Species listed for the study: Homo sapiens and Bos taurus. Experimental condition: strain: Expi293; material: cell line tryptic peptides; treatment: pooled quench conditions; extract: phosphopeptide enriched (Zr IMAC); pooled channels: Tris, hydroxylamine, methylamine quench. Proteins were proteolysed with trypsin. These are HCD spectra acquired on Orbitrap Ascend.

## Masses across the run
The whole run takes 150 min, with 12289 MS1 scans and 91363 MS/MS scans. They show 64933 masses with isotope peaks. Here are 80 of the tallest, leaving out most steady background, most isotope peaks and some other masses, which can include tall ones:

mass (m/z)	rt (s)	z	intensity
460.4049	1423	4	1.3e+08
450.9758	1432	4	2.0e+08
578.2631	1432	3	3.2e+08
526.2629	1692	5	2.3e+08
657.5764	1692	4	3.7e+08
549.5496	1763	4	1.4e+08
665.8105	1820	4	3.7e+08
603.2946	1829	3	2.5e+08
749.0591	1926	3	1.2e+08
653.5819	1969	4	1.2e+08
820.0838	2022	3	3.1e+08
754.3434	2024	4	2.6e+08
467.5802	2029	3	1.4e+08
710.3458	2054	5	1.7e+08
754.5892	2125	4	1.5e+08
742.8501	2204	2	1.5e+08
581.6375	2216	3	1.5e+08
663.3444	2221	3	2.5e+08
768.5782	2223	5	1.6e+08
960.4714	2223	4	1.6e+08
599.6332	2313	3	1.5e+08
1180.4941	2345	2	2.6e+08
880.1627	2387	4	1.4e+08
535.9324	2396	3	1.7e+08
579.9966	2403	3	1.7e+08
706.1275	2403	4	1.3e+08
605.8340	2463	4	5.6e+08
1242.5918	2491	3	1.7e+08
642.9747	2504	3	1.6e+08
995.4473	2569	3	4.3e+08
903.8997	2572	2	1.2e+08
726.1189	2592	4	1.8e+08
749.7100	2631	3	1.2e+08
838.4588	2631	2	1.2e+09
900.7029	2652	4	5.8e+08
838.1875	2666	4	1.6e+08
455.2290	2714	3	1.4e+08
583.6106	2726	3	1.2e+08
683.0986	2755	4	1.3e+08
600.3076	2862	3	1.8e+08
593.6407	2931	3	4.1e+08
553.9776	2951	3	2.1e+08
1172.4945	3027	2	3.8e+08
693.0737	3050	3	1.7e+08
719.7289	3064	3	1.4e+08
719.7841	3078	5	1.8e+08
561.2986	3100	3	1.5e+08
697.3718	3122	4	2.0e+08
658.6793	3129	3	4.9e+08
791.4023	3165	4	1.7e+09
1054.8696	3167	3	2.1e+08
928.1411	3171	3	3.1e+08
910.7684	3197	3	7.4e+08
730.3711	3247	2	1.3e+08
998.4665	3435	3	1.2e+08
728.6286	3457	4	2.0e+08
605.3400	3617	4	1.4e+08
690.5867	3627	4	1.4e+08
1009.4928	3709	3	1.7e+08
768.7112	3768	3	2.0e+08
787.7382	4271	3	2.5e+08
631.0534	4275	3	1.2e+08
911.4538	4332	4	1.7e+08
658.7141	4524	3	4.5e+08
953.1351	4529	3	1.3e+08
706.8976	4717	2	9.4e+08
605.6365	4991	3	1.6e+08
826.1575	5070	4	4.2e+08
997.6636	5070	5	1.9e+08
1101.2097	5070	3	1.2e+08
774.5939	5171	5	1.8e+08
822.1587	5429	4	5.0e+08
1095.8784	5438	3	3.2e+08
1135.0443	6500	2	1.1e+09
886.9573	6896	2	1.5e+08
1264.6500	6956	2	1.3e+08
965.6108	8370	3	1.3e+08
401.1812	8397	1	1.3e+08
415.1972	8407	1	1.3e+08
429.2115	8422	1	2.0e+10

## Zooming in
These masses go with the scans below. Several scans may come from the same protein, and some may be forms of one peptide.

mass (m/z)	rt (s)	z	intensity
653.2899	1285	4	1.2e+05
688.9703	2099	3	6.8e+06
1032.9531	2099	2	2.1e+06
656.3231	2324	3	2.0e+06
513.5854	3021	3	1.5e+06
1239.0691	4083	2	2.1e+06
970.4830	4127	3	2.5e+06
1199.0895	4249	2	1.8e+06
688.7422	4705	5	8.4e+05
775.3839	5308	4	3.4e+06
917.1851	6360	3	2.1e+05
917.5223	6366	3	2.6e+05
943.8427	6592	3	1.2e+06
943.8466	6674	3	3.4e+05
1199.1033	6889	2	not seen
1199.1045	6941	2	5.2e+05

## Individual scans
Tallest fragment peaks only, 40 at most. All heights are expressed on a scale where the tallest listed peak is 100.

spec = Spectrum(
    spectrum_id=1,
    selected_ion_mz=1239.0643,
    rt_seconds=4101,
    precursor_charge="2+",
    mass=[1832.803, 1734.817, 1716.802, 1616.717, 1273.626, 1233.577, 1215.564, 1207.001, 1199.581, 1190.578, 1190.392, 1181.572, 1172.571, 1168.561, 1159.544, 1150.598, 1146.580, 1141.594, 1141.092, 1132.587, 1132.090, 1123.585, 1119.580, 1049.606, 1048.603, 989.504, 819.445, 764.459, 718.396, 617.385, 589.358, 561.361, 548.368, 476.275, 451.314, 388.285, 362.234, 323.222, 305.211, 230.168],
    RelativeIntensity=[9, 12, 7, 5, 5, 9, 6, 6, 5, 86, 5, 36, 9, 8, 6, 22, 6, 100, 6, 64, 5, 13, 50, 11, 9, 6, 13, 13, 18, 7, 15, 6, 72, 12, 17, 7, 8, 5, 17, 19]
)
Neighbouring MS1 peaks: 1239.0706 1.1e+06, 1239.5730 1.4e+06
Possible sequences:
  (tmtpro)-GNIETTS(ph)EDGQVFS(ph)PK(tmtpro), possible, 60%
  (tmtpro)-GNIETT(ph)SEDGQVFS(ph)PK(tmtpro), unlikely, 35%
Peak annotations for the leading candidate:
ion	m/z
tag ion	305.211
b1+	362.234
y1+	451.314
b2+	476.275
y2+	548.368
a3+	561.361
b3+	589.358
y3-H3PO4+	617.385
b4+	718.396
y4-H3PO4+	764.459
b5+	819.445
y7-H3PO4+	1048.603
y7-H3PO4+ isotope	1049.606
y7+	1146.580
b9-H3PO4+	1233.577

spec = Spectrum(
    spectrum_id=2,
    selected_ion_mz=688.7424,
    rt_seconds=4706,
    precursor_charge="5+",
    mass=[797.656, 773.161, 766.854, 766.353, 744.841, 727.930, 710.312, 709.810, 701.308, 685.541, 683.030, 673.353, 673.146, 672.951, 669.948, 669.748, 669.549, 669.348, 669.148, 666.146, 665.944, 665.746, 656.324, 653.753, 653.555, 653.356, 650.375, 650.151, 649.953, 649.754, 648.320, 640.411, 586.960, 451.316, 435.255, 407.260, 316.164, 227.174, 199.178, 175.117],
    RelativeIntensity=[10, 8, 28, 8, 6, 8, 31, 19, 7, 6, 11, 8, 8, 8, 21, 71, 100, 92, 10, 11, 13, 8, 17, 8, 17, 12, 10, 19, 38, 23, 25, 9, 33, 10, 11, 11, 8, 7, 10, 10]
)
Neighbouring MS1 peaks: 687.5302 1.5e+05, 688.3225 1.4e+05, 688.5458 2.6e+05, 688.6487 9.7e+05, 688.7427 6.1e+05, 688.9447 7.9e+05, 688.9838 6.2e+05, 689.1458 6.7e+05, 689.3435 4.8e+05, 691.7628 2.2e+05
Possible sequences:
  (tmtpro)-LLS(ph)QVVRPQESRSLS(ph)PSHLTEDRQGR, unlikely, 30%
  (tmtpro)-LLSQVVRPQESRS(ph)LS(ph)PSHLTEDRQGR, unlikely, 5%
  (tmtpro)-LLSQVVRPQES(ph)RSLS(ph)PSHLTEDRQGR, unlikely, 5%
  (tmtpro)-LLS(ph)QVVRPQES(ph)RSLSPSHLTEDRQGR, unlikely, 5%
Peak annotations for the leading candidate:
ion	m/z
y1+	175.117
y5++	316.164
y11++	648.320
precursor-H3PO4^5	669.148

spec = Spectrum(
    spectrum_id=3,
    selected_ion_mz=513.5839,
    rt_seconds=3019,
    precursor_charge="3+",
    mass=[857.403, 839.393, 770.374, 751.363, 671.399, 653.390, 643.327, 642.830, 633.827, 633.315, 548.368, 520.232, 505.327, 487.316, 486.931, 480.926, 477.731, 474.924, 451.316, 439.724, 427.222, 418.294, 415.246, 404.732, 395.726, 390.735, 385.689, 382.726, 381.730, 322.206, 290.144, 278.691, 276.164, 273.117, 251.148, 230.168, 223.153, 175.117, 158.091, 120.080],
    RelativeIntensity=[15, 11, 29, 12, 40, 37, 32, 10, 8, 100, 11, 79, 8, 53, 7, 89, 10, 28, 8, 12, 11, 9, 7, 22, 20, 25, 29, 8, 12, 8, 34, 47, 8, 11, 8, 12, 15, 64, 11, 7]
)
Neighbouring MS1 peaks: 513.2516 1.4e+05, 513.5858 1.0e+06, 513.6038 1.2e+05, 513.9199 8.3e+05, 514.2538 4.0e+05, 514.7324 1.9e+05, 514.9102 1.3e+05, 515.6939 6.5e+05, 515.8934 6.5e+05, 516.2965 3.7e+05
Possible sequences:
  (tmtpro)-LS(ph)PSHLTEDR, confident, 99%
Peak annotations:
ion	m/z
y1-NH3+	158.091
y1+	175.117
HL-CO internal	223.153
HL internal	251.148
y2-NH3+	273.117
y2+	290.144
y6++	385.689
b5-H3PO4++	404.732
b1+	418.294
y8++	477.731
precursor-H3PO4+++	480.926
b2-H3PO4+	487.316
y4+	520.232
y5+	633.315
b9-H3PO4++	633.827
b4-H3PO4+	671.399
b4-H2O+	751.363
y6+	770.374
y7-H2O+	839.393
y7+	857.403

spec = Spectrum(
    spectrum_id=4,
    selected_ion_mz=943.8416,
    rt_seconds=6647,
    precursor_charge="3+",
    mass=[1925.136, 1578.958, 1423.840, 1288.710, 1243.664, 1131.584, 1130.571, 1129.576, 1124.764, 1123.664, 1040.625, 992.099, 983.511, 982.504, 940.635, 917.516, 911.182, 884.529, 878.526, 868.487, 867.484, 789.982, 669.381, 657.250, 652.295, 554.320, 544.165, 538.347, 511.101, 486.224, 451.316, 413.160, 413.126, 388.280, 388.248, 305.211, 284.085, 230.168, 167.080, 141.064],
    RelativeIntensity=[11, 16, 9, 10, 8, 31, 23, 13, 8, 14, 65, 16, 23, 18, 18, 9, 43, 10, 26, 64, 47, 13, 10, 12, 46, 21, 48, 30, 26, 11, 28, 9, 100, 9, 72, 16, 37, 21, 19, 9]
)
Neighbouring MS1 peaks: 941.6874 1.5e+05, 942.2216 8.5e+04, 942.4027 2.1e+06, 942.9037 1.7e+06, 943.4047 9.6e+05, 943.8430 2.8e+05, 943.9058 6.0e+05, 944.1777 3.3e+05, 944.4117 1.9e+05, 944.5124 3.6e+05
Possible sequences:
  (tmtpro)-T(ph)PS(ph)PPPPIPEDIALGK(tmtpro)K(tmtpro), probable, 90%
Peak annotations:
ion	m/z
tag ion	305.211
y1+	451.316
b1+	486.224
b3-H3PO4+	652.295
y9++	789.982
precursor-H3PO4+++	911.182
y3+	940.635
y13++	992.099
y14++	1040.625
y16-H3PO4++	1123.664
y5+	1124.764
y9+	1578.958

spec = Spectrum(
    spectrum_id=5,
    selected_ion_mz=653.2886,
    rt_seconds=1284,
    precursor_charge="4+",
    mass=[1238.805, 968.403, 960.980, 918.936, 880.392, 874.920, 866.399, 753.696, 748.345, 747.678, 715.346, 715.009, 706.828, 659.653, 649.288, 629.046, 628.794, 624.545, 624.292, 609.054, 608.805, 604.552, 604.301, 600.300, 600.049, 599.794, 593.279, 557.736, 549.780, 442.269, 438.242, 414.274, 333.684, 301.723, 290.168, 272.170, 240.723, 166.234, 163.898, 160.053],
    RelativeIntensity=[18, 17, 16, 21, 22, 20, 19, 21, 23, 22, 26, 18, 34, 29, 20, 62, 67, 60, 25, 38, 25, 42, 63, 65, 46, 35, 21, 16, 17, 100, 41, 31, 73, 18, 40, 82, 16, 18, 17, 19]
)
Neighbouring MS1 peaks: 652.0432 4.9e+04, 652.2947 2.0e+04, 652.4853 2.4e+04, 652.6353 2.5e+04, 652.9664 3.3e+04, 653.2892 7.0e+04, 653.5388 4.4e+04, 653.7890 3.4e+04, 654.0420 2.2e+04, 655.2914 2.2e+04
Possible sequences:
  (tmtpro)-HHSSSSQSGSSIQRHS(ph)PS(ph)PR, possible, 45%
  (tmtpro)-HHSSSS(ph)QSGSSIQRHSPS(ph)PR, unlikely, 10%
  (tmtpro)-HHSSSSQS(ph)GSSIQRHSPS(ph)PR, unlikely, 10%
  (tmtpro)-HHSSSSQSGS(ph)SIQRHSPS(ph)PR, unlikely, 10%
Peak annotations for the leading candidate:
ion	m/z
y2+	272.170
b2++	290.168
b3++	333.684
a1+	414.274
y4-H3PO4+	438.242
b1+	442.269
precursor-H3PO4++++	628.794
precursor-H3PO4++++ isotope	629.046
y16-H3PO4++	880.392

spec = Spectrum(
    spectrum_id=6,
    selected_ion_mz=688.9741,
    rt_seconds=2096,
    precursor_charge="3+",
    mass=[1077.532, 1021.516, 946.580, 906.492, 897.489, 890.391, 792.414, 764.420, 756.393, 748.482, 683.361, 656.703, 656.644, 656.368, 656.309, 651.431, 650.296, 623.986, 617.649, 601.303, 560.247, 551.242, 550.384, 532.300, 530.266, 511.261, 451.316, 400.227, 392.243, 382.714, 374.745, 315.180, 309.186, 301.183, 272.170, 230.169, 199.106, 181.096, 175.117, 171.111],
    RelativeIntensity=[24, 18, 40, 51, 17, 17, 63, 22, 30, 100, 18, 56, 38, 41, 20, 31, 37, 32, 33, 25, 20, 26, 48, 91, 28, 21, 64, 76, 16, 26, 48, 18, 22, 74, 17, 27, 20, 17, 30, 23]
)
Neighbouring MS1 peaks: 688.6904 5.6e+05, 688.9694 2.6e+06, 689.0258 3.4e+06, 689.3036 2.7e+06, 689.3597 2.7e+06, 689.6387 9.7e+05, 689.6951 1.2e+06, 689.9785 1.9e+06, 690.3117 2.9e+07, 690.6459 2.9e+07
Possible sequences:
  (tmtpro)-SAS(ph)PYPSHSLSS(ph)PQR, possible, 50%
  (tmtpro)-SAS(ph)PYPSHS(ph)LSSPQR, unlikely, 25%
  (tmtpro)-SAS(ph)PYPSHSLS(ph)SPQR, unlikely, 15%
Peak annotations for the leading candidate:
ion	m/z
y1+	175.117
b1+	392.243
y3+	400.227
b3-H3PO4+	532.300
precursor-H3PO4+++	656.309
precursor-H3PO4+++ isotope	656.644
y7-H3PO4+	756.393
b5-H3PO4+	792.414
b5+	890.391
y10-H3PO4+	1077.532

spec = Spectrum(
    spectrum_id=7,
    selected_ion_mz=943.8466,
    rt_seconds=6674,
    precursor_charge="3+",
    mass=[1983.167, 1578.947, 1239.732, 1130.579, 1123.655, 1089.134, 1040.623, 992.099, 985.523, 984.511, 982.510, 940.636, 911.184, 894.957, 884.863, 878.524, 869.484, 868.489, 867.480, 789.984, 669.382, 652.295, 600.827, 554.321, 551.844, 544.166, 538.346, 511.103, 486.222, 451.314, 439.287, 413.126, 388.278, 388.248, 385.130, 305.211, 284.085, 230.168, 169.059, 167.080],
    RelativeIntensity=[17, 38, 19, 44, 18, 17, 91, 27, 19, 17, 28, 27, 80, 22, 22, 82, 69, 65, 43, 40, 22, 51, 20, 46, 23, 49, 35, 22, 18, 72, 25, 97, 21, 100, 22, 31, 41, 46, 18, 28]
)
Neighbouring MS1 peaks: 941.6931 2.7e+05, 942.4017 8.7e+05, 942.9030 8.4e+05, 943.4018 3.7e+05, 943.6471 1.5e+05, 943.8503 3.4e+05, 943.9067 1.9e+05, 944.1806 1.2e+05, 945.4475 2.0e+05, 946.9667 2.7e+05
Same precursor as scan 4 and at about the same time. Recurring here: that scan's b1+, y1+, y3+, y9+, y9++, y13++ and y14++.
Possible sequences:
  (tmtpro)-T(ph)PS(ph)PPPPIPEDIALGK(tmtpro)K(tmtpro), probable, 90%
Peak annotations:
ion	m/z
tag ion	305.211
y1+	451.314
b1+	486.222
b3-H3PO4+	652.295
y9++	789.984
precursor-H3PO4+++	911.184
y3+	940.636
y13++	992.099
y14++	1040.623
y16-H3PO4++	1123.655
y9+	1578.947
y13+	1983.167

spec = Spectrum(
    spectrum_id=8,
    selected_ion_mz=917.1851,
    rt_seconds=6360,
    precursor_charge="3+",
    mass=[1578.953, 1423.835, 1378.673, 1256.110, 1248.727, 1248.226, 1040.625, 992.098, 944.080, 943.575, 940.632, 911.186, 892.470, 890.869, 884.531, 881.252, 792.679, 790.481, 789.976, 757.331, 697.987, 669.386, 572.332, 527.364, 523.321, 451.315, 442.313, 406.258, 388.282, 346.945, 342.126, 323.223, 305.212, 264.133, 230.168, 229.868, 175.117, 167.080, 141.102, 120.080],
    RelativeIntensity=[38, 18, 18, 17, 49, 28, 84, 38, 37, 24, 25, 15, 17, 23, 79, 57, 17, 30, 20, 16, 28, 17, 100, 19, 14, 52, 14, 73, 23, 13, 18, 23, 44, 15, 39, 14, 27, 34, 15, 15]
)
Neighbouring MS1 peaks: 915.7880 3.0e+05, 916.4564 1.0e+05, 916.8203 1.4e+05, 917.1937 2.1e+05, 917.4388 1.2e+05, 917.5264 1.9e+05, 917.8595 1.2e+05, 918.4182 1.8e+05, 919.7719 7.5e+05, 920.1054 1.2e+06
Against scan 4, this peptide measures about 79.97 Da lighter. The peaks in common include scan 4's y1+, y3+, y9+, y9++, y13++ and y14++. Shifted by that mass: scan 4's b1+ to 406.258.
Possible sequences:
  (tmtpro)-TPS(ph)PPPPIPEDIALGK(tmtpro)K(tmtpro), confident, 99%
Peak annotations:
ion	m/z
tag ion	305.212
PED internal	342.126
b1+	406.258
y2++	442.313
y1+	451.315
y4++	527.364
b3-H3PO4+	572.332
b4-H3PO4+	669.386
y9++	789.976
y9++ isotope	790.481
precursor-H3PO4+++	884.531
precursor-H2O+++	911.186
y3+	940.632
y12++	943.575
y12++ isotope	944.080
y13++	992.098
y14++	1040.625
y9+	1578.953

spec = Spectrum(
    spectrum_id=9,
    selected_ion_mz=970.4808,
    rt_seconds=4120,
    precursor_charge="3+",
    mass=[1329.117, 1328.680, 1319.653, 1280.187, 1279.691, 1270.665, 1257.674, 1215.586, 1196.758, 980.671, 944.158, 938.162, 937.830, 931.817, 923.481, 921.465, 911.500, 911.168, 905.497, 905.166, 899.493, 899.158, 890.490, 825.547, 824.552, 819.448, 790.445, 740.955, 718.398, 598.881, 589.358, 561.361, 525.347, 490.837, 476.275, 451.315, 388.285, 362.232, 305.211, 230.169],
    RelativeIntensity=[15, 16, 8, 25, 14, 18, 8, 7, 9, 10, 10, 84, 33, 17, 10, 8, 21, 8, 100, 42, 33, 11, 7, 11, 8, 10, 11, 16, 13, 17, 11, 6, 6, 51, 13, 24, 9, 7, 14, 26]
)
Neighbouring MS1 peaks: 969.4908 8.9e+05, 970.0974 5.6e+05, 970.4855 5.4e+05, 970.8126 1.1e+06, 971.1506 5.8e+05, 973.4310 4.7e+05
Possible sequences:
  (tmtpro)-GNIETTS(ph)EDGQVFS(ph)PK(tmtpro)K(tmtpro), possible, 55%
  (tmtpro)-GNIETT(ph)SEDGQVFS(ph)PK(tmtpro)K(tmtpro), possible, 40%
Peak annotations for the leading candidate:
ion	m/z
tag ion	305.211
b1+	362.232
y1+	451.315
b2+	476.275
y3++	490.837
y4-H3PO4++	525.347
a3+	561.361
b3+	589.358
y5-H3PO4++	598.881
b4+	718.398
y8-H3PO4++	740.955
b5+	819.448
precursor-H3PO4+++	937.830
precursor-H3PO4+++ isotope	938.162
y3+	980.671
y5-H3PO4+	1196.758

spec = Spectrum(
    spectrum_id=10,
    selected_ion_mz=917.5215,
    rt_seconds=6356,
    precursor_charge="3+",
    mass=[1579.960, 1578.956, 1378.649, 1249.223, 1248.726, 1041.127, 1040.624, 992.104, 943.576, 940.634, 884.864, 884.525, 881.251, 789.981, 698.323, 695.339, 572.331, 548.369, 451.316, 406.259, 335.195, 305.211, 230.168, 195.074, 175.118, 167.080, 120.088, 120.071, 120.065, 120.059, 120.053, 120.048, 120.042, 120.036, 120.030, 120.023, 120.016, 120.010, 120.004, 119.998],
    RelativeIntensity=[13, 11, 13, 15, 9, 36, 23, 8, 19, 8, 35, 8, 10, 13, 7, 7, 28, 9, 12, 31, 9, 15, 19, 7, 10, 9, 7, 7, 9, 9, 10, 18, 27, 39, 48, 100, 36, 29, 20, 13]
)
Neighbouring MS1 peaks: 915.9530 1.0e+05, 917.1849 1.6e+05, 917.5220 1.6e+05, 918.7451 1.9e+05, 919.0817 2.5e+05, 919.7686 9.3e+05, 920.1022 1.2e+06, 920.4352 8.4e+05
Possible sequences:
  (tmtpro)-TPS(ph)PPPPIPEDIALGK(tmtpro)K(tmtpro) with an M+1 precursor, probable, 90%
Peak annotations:
ion	m/z
tag ion	305.211
b1+	406.259
y1+	451.316
b3-H3PO4+	572.331
y9++	789.981
precursor-H3PO4+++	884.525
precursor-H3PO4+++ isotope	884.864
y3+	940.634
y12++	943.576
y13++	992.104
y14++	1040.624
y14++ isotope	1041.127
y9+	1578.956
y9+ isotope	1579.960

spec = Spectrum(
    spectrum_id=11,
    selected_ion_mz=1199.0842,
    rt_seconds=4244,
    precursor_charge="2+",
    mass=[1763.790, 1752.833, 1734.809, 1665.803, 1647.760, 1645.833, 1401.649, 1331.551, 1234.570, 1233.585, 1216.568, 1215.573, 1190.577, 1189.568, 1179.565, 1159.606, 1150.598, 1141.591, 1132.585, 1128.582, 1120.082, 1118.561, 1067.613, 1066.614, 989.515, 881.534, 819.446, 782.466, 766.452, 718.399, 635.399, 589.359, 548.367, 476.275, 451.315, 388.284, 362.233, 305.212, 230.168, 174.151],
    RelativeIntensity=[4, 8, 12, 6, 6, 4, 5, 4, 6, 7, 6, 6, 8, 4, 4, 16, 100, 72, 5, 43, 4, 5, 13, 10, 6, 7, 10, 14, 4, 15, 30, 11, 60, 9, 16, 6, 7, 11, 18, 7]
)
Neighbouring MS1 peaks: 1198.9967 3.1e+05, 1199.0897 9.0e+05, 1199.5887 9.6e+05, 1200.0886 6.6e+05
Possible sequences:
  (tmtpro)-GNIETTS(ph)EDGQVFSPK(tmtpro), possible, 60%
  (tmtpro)-GNIETT(ph)SEDGQVFSPK(tmtpro), unlikely, 35%
Peak annotations for the leading candidate:
ion	m/z
tag ion	305.212
b1+	362.233
y1+	451.315
b2+	476.275
y2+	548.367
b3+	589.359
y3+	635.399
b4+	718.399
y4+	782.466
b5+	819.446
y5+	881.534
b7-H3PO4+	989.515
y7+	1066.614
y7+ isotope	1067.613
b8-H3PO4+	1118.561
precursor-NH3++	1190.577
b9-H3PO4+	1233.585
b9+	1331.551

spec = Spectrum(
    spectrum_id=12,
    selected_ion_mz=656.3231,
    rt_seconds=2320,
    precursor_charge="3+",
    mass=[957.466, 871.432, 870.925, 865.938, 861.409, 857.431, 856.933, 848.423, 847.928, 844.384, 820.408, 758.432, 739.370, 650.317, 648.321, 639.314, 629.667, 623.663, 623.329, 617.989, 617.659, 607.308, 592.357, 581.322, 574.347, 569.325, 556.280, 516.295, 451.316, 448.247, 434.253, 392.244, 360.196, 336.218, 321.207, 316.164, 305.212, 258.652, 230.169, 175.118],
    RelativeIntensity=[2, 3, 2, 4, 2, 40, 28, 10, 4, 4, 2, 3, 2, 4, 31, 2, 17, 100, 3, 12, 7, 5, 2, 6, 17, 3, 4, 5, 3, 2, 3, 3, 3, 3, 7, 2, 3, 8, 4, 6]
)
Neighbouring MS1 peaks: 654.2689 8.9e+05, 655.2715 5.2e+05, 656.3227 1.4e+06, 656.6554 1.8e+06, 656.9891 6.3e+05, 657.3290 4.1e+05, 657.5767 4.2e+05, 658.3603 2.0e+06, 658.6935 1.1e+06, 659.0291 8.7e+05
Possible sequences:
  (tmtpro)-SLS(ph)PSHLTEDRQGR, likely, 70%
  (tmtpro)-SLSPS(ph)HLTEDRQGR, unlikely, 30%
Peak annotations for the leading candidate:
ion	m/z
y1+	175.118
y4++	258.652
tag ion	305.212
y5++	316.164
y3+	360.196
b1+	392.244
b6-H3PO4++	448.247
y4+	516.295
y9++	556.280
b3-H3PO4+	574.347
precursor-H3PO4+++	623.663
y11-H2O++	639.314
y11++	648.321
precursor-H2O+++	650.317
y13-H3PO4++	739.370
b5-H3PO4+	758.432
y7-NH3+	844.384
y7+	861.409
y8-NH3+	957.466

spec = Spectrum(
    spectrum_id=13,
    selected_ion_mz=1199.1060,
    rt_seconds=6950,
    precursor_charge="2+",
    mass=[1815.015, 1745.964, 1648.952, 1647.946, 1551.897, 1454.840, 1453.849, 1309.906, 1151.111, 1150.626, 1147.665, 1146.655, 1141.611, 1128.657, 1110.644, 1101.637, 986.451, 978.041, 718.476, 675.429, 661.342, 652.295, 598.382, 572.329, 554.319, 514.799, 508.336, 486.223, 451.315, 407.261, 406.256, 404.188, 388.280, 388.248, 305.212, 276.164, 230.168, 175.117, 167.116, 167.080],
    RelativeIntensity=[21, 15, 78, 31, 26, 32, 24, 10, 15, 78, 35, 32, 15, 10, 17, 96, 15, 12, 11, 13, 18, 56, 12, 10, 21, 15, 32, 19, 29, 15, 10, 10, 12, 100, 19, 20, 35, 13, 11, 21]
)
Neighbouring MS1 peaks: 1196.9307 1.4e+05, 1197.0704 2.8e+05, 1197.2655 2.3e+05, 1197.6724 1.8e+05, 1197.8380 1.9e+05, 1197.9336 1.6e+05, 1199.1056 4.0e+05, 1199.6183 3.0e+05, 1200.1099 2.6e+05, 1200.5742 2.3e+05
Compared with scan 4, the neutral mass is about 432.31 Da lighter. Recurring here: that scan's b1+ and y1+. Shifted by that mass: that scan's y3+ to 508.336 (y2+ here), y9+ to 1146.655 (y8+ here).
Possible sequences:
  (tmtpro)-T(ph)PS(ph)PPPPIPEDIALGK(tmtpro), probable, 90%
Peak annotations:
ion	m/z
tag ion	305.212
y1+	451.315
b1+	486.223
y2+	508.336
b3-H3PO4+	652.295
y4-NH3+	675.429
y8+	1146.655
y8+ isotope	1147.665
y11+	1453.849
y11+ isotope	1454.840
y13+	1647.946

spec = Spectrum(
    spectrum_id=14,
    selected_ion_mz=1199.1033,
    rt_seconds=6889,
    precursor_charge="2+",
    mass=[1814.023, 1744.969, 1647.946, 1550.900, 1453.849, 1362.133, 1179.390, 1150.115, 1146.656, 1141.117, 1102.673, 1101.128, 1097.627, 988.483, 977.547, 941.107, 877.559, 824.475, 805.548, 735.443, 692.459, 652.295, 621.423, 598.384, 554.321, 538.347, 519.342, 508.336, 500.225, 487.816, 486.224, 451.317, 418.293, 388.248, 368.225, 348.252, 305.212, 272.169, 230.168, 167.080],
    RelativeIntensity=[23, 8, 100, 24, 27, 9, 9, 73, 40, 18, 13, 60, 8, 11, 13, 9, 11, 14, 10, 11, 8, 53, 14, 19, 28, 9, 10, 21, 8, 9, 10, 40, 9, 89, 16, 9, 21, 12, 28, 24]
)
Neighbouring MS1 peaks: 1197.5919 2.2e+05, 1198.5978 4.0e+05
The same precursor as scan 13. Shared peaks include scan 13's b1+, y1+, y2+, y8+, y11+ and y13+.
Possible sequences:
  (tmtpro)-T(ph)PS(ph)PPPPIPEDIALGK(tmtpro), confident, 99%
Peak annotations:
ion	m/z
tag ion	305.212
y1+	451.317
b1+	486.224
y2+	508.336
y3+	621.423
b3-H3PO4+	652.295
y4+	692.459
y5+	805.548
y13++	824.475
y8+	1146.656
precursor-H3PO4++	1150.115
y11+	1453.849
y12+	1550.900
y13+	1647.946
y15-H3PO4+	1814.023

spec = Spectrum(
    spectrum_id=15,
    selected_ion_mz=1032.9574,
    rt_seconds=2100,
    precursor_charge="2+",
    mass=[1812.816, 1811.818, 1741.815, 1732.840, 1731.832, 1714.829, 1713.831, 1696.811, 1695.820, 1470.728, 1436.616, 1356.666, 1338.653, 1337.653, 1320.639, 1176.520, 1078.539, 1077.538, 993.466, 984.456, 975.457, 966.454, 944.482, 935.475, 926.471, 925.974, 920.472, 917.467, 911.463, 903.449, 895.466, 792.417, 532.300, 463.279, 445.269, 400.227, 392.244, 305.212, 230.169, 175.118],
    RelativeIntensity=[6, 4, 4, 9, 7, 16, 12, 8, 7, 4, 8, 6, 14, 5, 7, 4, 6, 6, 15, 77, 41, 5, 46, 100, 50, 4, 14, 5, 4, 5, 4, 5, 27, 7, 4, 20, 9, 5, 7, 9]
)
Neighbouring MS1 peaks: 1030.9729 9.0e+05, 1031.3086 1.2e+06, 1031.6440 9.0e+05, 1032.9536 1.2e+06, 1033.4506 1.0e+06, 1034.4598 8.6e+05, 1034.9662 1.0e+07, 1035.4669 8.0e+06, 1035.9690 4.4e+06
Possible sequences:
  (tmtpro)-SAS(ph)PYPS(ph)HSLSSPQR, likely, 75%
  (tmtpro)-SAS(ph)PYPSHSLSS(ph)PQR, unlikely, 20%
Peak annotations for the leading candidate:
ion	m/z
y1+	175.118
tag ion	305.212
b1+	392.244
y3+	400.227
b2-H2O+	445.269
b2+	463.279
b3-H3PO4+	532.300
b5-H3PO4+	792.417
y8+	911.463
y10-H3PO4+	1077.538
y10-H3PO4+ isotope	1078.539
y12-H3PO4+	1337.653

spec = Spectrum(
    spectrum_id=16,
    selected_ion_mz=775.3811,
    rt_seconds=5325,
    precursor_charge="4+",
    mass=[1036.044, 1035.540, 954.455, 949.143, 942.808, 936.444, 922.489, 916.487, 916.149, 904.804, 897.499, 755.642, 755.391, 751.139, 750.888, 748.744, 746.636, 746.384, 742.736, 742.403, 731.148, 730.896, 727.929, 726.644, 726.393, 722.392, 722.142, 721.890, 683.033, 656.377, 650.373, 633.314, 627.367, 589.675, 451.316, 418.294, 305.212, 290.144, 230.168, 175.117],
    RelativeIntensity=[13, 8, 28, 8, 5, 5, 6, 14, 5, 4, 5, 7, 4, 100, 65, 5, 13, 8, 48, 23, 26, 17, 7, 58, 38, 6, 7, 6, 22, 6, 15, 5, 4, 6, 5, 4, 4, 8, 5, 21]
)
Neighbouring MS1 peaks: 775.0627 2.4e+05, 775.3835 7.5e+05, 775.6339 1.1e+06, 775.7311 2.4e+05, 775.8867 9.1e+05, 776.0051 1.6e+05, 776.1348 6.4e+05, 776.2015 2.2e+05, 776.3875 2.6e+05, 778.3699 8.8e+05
Possible sequences:
  (tmtpro)-LLS(ph)QVVRPQESRSLS(ph)PSHLTEDR, unlikely, 25%
  (tmtpro)-LLSQVVRPQESRS(ph)LS(ph)PSHLTEDR, unlikely, 15%
  (tmtpro)-LLSQVVRPQES(ph)RSLS(ph)PSHLTEDR, unlikely, 10%
Peak annotations for the leading candidate:
ion	m/z
y1+	175.117
y2+	290.144
tag ion	305.212
b1+	418.294
y5+	633.314
precursor-H3PO4++++	750.888
precursor-H3PO4++++ isotope	751.139
y8-H2O+	936.444
y8+	954.455

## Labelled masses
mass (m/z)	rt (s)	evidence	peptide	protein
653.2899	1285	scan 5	(tmtpro)-HHSSSSQSGSSIQRHS(ph)PS(ph)PR (only a guess)	ZC3H13, if the peptide is right
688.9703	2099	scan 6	(tmtpro)-SAS(ph)PYPSHSLSS(ph)PQR (site uncertain)	ZC3H13
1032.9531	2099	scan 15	(tmtpro)-SAS(ph)PYPS(ph)HSLSSPQR (site uncertain)	ZC3H13
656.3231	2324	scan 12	(tmtpro)-SLS(ph)PSHLTEDRQGR (site uncertain)	ZC3H13
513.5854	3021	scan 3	(tmtpro)-LS(ph)PSHLTEDR	ZC3H13
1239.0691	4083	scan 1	(tmtpro)-GNIETTS(ph)EDGQVFS(ph)PK(tmtpro) (site uncertain)	ZC3H13
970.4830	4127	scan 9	(tmtpro)-GNIETTS(ph)EDGQVFS(ph)PK(tmtpro)K(tmtpro) (site uncertain)	ZC3H13
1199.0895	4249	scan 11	(tmtpro)-GNIETTS(ph)EDGQVFSPK(tmtpro) (site uncertain)	ZC3H13
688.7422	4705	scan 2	(tmtpro)-LLS(ph)QVVRPQESRSLS(ph)PSHLTEDRQGR (only a guess)	ZC3H13, if the peptide is right
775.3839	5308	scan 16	(tmtpro)-LLS(ph)QVVRPQESRSLS(ph)PSHLTEDR (only a guess)	ZC3H13, if the peptide is right
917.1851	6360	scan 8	(tmtpro)-TPS(ph)PPPPIPEDIALGK(tmtpro)K(tmtpro)	ZC3H13
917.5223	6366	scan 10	(tmtpro)-TPS(ph)PPPPIPEDIALGK(tmtpro)K(tmtpro) with an M+1 precursor	ZC3H13
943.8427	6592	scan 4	(tmtpro)-T(ph)PS(ph)PPPPIPEDIALGK(tmtpro)K(tmtpro)	ZC3H13
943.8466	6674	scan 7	(tmtpro)-T(ph)PS(ph)PPPPIPEDIALGK(tmtpro)K(tmtpro)	ZC3H13
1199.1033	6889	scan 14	(tmtpro)-T(ph)PS(ph)PPPPIPEDIALGK(tmtpro)	ZC3H13
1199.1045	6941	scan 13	(tmtpro)-T(ph)PS(ph)PPPPIPEDIALGK(tmtpro)	ZC3H13

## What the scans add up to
- Scans 1, 3, 4, 6, 7, 8, 9, 10, 11, 12, 13, 14 and 15: 7 peptides of Zinc finger CCCH domain-containing protein 13 (ZC3H13, Q5T200). These scans cover residues 263-279, 370-384, 875-888 and 980-996 of its 1668 residues. Scans 2, 5 and 16 may belong here too.